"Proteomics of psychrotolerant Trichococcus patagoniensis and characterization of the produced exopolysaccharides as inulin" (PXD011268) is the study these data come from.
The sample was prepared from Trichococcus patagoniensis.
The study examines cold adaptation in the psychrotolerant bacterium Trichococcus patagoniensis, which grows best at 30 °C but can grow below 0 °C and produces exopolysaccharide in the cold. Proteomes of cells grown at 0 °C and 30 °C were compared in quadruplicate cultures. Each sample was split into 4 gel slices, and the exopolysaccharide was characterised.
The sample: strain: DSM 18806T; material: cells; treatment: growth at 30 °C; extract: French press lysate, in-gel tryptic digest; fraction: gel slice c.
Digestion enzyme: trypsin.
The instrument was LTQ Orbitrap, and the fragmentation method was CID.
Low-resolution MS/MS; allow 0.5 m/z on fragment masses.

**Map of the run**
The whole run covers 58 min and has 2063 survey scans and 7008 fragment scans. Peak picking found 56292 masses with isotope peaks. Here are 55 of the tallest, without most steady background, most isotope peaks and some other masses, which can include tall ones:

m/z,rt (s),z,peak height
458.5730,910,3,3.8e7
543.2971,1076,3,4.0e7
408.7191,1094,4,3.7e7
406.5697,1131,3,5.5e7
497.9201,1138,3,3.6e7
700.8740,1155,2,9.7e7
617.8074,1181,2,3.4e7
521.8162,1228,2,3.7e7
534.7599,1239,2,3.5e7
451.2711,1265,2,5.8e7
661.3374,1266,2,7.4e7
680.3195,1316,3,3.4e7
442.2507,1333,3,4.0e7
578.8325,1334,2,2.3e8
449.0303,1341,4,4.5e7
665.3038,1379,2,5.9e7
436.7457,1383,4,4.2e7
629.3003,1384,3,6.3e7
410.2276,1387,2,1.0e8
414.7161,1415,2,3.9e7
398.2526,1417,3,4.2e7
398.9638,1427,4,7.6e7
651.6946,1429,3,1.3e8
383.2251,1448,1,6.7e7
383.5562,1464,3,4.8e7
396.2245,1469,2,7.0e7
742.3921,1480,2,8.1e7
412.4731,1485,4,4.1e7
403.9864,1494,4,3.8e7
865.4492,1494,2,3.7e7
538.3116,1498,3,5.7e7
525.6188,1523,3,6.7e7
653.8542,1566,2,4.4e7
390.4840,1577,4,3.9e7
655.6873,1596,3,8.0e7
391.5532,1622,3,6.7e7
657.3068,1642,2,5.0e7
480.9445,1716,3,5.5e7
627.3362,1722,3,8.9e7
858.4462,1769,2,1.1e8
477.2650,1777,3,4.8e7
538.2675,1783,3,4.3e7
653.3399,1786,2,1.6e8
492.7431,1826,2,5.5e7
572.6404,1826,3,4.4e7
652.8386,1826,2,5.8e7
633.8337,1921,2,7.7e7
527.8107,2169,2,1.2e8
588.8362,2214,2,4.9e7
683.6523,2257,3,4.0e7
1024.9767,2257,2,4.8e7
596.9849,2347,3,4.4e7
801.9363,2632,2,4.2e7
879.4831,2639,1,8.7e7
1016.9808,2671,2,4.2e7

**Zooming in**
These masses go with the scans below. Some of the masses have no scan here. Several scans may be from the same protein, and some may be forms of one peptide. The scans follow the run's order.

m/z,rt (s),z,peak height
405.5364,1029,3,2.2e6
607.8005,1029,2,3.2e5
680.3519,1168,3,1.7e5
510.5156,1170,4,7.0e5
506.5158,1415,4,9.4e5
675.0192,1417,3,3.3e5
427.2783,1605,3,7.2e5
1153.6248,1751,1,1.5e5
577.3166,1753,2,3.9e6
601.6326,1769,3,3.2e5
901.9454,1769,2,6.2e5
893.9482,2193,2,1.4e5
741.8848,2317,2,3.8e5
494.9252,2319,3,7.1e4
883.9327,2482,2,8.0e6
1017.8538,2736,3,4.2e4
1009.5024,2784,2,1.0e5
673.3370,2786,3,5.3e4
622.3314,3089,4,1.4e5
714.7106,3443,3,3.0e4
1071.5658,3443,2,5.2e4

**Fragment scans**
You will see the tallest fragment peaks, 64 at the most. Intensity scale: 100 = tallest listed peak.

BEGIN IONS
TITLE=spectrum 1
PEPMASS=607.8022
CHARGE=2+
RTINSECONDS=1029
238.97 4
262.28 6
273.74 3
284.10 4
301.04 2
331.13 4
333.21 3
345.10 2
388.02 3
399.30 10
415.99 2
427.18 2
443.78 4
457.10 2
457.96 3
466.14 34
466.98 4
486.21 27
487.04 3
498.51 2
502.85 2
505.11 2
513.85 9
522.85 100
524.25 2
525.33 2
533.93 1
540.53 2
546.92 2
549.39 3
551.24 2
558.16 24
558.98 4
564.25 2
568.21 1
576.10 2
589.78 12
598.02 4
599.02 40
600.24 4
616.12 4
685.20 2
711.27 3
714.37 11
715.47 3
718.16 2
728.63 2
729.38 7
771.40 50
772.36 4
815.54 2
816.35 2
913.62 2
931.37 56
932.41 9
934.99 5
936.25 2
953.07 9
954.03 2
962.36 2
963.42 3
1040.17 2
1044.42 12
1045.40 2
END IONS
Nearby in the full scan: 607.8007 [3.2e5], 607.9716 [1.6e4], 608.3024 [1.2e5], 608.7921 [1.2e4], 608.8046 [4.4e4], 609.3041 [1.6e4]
ID: VAIC(cam)GDLSHSR
How sure: near certain, 99%
From: Aspartate carbamoyltransferase (pyrB, A0A2T5IL26)
Matched peaks:
y2: 262.28
y3: 399.30
y4: 486.21
y6: 714.37
y7: 771.40
y8: 931.37
y8(2+): 466.14
y9: 1044.42
y9(2+): 522.85
y10(2+): 558.16
b3: 284.10
b6: 616.12
b7: 729.38
y9-H2O(2+): 513.85
b7-H2O: 711.27
p-H2O(2+): 599.02
y4+i: 487.04
y6+i: 715.47
y7+i: 772.36
y8+i: 932.41
y9+i: 1045.40

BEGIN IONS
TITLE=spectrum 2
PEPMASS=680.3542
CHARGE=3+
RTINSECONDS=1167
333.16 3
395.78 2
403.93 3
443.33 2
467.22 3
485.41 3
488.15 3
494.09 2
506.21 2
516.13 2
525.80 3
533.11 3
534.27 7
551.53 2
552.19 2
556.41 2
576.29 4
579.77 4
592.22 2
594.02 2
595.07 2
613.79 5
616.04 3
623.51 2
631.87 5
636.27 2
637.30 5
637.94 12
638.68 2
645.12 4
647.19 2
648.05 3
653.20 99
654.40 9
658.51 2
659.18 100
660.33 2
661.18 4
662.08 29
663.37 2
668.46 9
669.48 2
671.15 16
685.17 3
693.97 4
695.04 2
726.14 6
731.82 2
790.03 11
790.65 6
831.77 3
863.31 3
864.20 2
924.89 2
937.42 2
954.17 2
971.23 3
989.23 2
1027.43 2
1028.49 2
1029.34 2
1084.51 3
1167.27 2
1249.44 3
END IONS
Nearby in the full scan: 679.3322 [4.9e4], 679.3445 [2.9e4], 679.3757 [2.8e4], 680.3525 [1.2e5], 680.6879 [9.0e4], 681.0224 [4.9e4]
ID: EALM(ox)KESAIIM(ox)HPAPVNR
How sure: near certain, 99%
From: Aspartate carbamoyltransferase (pyrB, A0A2T5IL26)
Matched peaks:
y6: 653.20
y8: 937.42
y9(2+): 525.80
y12(2+): 661.18
y14(2+): 790.03
y15(2+): 863.31
b11: 1249.44
b12(2+): 693.97
y4-H2O: 467.22
y6+i: 654.40

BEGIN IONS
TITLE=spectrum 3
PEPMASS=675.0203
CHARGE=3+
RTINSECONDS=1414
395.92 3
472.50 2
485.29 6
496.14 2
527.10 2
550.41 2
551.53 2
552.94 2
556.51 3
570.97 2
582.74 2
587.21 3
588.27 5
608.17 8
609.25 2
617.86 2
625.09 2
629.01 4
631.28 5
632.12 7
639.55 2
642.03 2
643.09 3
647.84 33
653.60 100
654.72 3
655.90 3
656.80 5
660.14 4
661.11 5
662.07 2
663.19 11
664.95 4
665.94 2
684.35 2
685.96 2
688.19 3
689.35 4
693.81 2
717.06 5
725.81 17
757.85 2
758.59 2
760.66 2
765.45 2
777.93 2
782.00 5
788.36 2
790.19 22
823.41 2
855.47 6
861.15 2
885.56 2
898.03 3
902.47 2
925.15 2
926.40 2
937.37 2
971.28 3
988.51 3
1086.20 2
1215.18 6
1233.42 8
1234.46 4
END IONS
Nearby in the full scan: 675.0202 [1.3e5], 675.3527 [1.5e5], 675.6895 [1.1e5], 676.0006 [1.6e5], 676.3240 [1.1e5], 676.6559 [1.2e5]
Against scan 2, this peptide measures about 16.00 Da lighter. Shared peaks include scan 2's y6. Moved by the same mass, divided by the ion's charge: that scan's b11 to 1233.42, y15(2+) to 855.47.
ID: EALMKESAIIM(ox)HPAPVNR
How sure: very likely, 95%
From: Aspartate carbamoyltransferase (pyrB, A0A2T5IL26)
Matched peaks:
y4: 485.29
y6: 653.60
y15(2+): 855.47
b11: 1233.42
b11-H2O(2+) or y16(3+): 608.17
y14(2+) or y7: 790.19
y6+i: 654.72

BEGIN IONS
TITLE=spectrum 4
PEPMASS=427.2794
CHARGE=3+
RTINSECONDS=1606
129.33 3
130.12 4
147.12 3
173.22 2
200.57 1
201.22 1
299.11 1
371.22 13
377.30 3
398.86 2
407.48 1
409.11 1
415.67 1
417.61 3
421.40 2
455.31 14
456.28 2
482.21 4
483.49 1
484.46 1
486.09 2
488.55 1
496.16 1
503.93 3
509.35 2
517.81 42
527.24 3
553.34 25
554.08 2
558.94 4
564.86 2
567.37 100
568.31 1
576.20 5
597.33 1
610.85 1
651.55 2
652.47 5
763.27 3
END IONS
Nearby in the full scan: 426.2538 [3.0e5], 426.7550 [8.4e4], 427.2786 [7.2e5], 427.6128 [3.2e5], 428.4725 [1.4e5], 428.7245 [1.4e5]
ID: RVDLIRPLAVK
How sure: near certain, 99%
From: Aryl-alcohol dehydrogenase-like predicted oxidoreductase (C8U37_1303, A0A2T5I8X1)
Matched peaks:
y1: 147.12
y5: 527.24
y8(2+): 455.31
b3: 371.22
b6(2+): 377.30
b8(2+): 482.21
b9(2+): 517.81
b10(2+): 567.37
y1-NH3: 130.12
y9-H2O(2+): 503.93
y10-H2O(2+): 553.34
p-H2O(3+): 421.40

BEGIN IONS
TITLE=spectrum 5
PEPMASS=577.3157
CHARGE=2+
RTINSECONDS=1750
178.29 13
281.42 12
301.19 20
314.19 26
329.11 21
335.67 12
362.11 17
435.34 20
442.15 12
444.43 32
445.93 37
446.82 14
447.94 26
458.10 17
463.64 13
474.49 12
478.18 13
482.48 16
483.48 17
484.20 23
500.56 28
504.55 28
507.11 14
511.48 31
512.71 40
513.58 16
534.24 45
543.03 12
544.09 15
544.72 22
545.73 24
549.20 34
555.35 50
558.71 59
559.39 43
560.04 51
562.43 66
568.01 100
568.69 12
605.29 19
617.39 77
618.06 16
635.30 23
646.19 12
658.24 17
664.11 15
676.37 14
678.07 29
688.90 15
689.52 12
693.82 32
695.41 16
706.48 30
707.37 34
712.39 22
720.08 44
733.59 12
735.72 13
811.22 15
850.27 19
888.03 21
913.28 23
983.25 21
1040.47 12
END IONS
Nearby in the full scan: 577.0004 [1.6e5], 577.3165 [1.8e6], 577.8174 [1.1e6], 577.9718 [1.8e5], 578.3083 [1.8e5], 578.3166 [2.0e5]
ID: LGATVYFTGPK
How sure: near certain, 98%
From: Aspartate carbamoyltransferase (pyrB, A0A2T5IL26)
Matched peaks:
y3: 301.19
y5: 549.20
y6: 712.39
y10: 1040.47
b5: 442.15
b6: 605.29
p-H2O(2+): 568.01

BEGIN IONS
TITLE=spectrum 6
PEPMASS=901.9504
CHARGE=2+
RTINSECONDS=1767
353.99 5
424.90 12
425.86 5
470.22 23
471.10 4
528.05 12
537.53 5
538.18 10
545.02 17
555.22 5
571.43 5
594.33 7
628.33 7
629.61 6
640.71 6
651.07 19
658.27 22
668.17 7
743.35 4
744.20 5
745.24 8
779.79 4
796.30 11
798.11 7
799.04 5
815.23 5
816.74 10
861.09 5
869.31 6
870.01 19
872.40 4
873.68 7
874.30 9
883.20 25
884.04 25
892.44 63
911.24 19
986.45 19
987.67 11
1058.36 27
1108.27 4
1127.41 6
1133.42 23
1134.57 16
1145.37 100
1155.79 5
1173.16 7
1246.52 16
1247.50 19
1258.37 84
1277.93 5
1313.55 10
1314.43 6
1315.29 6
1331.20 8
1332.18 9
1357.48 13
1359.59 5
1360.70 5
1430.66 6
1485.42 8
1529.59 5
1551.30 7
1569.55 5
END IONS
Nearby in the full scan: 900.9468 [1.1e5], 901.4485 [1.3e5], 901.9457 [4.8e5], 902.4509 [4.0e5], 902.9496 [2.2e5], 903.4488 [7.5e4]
ID: LGM(ox)QVISFDTSTSSVSK
How sure: near certain, 99%
From: Aspartate carbamoyltransferase (pyrB, A0A2T5IL26)
Matched peaks:
y8: 796.30
y9: 911.24
y10: 1058.36
y11: 1145.37
y12: 1258.37
y12(2+): 629.61
y13: 1357.48
y14: 1485.42
y14(2+): 743.35
y15(2+): 816.74
b5: 545.02
b6: 658.27
b7: 745.24
b8: 892.44
b10: 1108.27
b15: 1569.55
y11-H2O: 1127.41
b5-NH3: 528.05
b8-H2O: 874.30

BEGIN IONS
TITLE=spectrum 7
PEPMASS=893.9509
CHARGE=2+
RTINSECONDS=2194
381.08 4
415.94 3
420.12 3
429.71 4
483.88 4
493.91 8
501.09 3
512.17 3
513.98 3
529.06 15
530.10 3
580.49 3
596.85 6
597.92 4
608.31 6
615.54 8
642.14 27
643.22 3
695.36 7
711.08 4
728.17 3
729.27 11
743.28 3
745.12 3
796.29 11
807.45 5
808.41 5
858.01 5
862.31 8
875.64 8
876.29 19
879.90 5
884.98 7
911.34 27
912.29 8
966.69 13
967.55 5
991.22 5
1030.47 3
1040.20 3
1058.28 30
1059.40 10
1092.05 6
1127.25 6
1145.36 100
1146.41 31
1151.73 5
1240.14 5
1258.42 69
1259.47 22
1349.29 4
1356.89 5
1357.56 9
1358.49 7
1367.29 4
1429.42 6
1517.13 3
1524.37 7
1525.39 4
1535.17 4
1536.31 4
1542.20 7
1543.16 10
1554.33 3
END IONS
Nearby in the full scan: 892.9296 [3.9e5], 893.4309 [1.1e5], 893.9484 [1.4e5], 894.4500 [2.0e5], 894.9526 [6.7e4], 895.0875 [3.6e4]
Compared with scan 6, the neutral mass is about 16.00 Da lighter. The peaks in common include scan 6's y8, y9, y10, y11, y12, y13 and y14(2+). Moved by the same mass: that scan's b5 to 529.06, b6 to 642.14, b7 to 729.27, b8 to 876.29.
ID: LGMQVISFDTSTSSVSK
How sure: near certain, 99%
From: Aspartate carbamoyltransferase (pyrB, A0A2T5IL26)
Matched peaks:
y4: 420.12
y6: 608.31
y8: 796.29
y9: 911.34
y10: 1058.28
y11: 1145.36
y12: 1258.42
y13: 1357.56
y14(2+): 743.28
b5: 529.06
b6: 642.14
b7: 729.27
b8: 876.29
b9: 991.22
b5-NH3: 512.17
a5: 501.09
p-H2O(2+): 884.98
b5+i: 530.10
b6+i: 643.22
y9+i: 912.29
y10+i: 1059.40
y11+i: 1146.41
y12+i: 1259.47
y13+i: 1358.49

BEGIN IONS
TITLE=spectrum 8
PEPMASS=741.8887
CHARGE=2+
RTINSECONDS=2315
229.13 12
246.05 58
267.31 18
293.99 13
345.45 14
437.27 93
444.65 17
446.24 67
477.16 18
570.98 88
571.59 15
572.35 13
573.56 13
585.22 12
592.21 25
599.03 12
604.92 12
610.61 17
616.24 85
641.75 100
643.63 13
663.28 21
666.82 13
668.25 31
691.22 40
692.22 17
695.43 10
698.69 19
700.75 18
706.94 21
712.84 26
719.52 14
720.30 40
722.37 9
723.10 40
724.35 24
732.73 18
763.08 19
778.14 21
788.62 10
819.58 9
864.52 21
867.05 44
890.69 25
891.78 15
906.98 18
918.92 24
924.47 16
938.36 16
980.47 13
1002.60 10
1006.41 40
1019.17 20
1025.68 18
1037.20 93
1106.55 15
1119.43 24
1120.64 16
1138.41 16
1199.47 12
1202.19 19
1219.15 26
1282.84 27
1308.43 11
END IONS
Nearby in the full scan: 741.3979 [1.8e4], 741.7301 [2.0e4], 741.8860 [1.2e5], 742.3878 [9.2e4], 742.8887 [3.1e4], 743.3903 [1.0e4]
ID: AEYLDQFGLTVAR
How sure: near certain, 99%
From: Aspartate carbamoyltransferase (pyrB, A0A2T5IL26)
Matched peaks:
y2: 246.05
y4: 446.24
y6: 616.24
y9: 1006.41
y10: 1119.43
y11(2+): 641.75
b4: 477.16
b5: 592.21
b6: 720.30
b7: 867.05
b8: 924.47
b9: 1037.20
b10: 1138.41
b12: 1308.43
y2-NH3: 229.13
p-H2O(2+): 732.73

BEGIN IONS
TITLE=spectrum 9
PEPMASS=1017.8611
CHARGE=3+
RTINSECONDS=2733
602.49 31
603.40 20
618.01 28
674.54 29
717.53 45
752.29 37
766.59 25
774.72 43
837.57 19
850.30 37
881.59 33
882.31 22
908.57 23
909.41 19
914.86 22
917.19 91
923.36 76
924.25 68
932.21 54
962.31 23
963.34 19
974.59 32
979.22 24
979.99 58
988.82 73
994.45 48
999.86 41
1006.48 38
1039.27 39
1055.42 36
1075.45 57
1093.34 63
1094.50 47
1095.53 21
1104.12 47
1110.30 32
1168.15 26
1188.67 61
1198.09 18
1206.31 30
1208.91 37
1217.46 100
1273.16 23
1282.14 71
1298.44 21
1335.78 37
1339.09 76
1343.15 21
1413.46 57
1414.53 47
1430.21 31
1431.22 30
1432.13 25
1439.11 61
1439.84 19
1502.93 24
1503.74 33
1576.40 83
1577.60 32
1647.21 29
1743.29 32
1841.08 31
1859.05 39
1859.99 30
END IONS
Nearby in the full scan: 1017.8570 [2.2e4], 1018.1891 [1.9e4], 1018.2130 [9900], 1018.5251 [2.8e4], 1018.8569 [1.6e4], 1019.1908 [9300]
ID: GAHQVTETGIVLNNNPAFLTEQVENSLR
How sure: near certain, 99%
From: Aryl-alcohol dehydrogenase-like predicted oxidoreductase (C8U37_1303, A0A2T5I8X1)
Matched peaks:
y5: 618.01
y6: 717.53
y8: 974.59
y9: 1075.45
y10: 1188.67
y11: 1335.78
y13: 1503.74
y16(2+): 923.36
y17(2+): 979.99
b10: 994.45
b11: 1093.34
b15(2+): 774.72
b19(2+): 988.82
b21(2+): 1104.12
b22(2+): 1168.15
b23(2+): 1217.46
b24(2+): 1282.14
b25(2+): 1339.09
b27(2+): 1439.11
b24-H2O(2+): 1273.16
y16-NH3(2+) or y16-H2O(2+): 914.86
b11+i: 1094.50

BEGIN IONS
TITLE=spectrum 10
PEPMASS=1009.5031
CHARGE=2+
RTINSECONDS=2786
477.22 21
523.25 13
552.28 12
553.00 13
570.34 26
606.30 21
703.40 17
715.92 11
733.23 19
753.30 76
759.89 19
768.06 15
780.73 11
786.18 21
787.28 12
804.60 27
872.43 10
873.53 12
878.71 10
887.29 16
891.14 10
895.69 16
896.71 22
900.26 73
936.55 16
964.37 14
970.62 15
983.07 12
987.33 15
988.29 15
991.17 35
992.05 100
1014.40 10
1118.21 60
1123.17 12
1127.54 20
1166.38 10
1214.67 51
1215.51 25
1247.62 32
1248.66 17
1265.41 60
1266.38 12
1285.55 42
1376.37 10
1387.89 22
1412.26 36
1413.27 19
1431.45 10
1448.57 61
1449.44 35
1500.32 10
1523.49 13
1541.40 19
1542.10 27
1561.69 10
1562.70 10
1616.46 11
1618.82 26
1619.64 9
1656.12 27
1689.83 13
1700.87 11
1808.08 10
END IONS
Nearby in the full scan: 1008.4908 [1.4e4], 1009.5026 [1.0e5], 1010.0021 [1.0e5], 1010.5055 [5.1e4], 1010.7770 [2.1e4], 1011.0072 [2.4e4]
ID: NLTAGIYASNLFFENSTR
How sure: near certain, 99%
From: Aspartate carbamoyltransferase (pyrB, A0A2T5IL26)
Matched peaks:
y4: 477.22
y5: 606.30
y6: 753.30
y7: 900.26
y9: 1127.54
y10: 1214.67
y11: 1285.55
y12: 1448.57
y13: 1561.69
y14: 1618.82
y15: 1689.83
b6: 570.34
b7: 733.23
b8: 804.60
b12: 1265.41
b6-H2O: 552.28
b9-H2O: 873.53
b10-H2O: 987.33
b12-H2O: 1247.62
y10+i: 1215.51
b12+i: 1266.38
y12+i: 1449.44
y13+i: 1562.70
y14+i: 1619.64

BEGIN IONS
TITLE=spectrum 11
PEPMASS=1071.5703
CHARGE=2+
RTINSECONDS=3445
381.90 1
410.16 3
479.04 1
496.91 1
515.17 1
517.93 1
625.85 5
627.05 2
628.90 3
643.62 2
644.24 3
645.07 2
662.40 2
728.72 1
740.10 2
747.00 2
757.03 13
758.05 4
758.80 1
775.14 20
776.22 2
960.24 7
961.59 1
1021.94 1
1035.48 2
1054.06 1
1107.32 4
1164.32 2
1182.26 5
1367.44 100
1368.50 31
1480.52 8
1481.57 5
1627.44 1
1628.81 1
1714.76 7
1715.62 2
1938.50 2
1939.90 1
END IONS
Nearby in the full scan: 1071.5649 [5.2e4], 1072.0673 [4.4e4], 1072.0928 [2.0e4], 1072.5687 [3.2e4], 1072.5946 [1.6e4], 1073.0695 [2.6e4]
ID: EQGISFIPYFPFASGLLAGK
How sure: very likely, 90%
From: Aryl-alcohol dehydrogenase-like predicted oxidoreductase (C8U37_1303, A0A2T5I8X1)
Matched peaks:
y10: 960.24
y11: 1107.32
y13: 1367.44
y14: 1480.52
y16: 1714.76
b7: 775.14
b10: 1182.26
b7-H2O: 757.03
b10-H2O: 1164.32
a7: 747.00
b7+i: 776.22
y13+i: 1368.50
y14+i: 1481.57
y16+i: 1715.62

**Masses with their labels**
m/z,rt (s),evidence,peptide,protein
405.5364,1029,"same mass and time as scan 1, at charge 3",VAIC(cam)GDLSHSR,pyrB
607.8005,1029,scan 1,VAIC(cam)GDLSHSR,pyrB
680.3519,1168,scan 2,EALM(ox)KESAIIM(ox)HPAPVNR,pyrB
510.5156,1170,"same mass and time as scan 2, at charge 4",EALM(ox)KESAIIM(ox)HPAPVNR,pyrB
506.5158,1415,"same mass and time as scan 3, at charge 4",EALMKESAIIM(ox)HPAPVNR,pyrB
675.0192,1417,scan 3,EALMKESAIIM(ox)HPAPVNR,pyrB
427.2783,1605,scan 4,RVDLIRPLAVK,Aryl-alcohol dehydrogenase-like predicted oxidoreductase (A0A2T5I8X1)
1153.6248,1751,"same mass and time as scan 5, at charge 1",LGATVYFTGPK,pyrB
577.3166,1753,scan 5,LGATVYFTGPK,pyrB
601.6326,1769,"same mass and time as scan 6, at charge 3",LGM(ox)QVISFDTSTSSVSK,pyrB
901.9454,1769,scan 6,LGM(ox)QVISFDTSTSSVSK,pyrB
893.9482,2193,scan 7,LGMQVISFDTSTSSVSK,pyrB
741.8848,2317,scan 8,AEYLDQFGLTVAR,pyrB
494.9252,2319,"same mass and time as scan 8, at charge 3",AEYLDQFGLTVAR,pyrB
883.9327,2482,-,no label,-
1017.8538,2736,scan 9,GAHQVTETGIVLNNNPAFLTEQVENSLR,Aryl-alcohol dehydrogenase-like predicted oxidoreductase (A0A2T5I8X1)
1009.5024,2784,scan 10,NLTAGIYASNLFFENSTR,pyrB
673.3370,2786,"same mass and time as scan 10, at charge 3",NLTAGIYASNLFFENSTR,pyrB
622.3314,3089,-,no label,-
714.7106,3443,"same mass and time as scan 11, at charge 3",EQGISFIPYFPFASGLLAGK,Aryl-alcohol dehydrogenase-like predicted oxidoreductase (A0A2T5I8X1)
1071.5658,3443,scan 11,EQGISFIPYFPFASGLLAGK,Aryl-alcohol dehydrogenase-like predicted oxidoreductase (A0A2T5I8X1)

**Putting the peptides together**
- Scans 1, 2, 3, 5, 6, 7, 8 and 10: 6 peptides of Aspartate carbamoyltransferase (pyrB, A0A2T5IL26). These scans cover residues 43-60, 72-88, 163-173, 185-195 and 241-271 of its 313 residues.
- Scans 4, 9 and 11: 3 peptides of Aryl-alcohol dehydrogenase-like predicted oxidoreductase (C8U37_1303, A0A2T5I8X1). These scans cover residues 85-112, 195-214 and 242-252 of its 315 residues.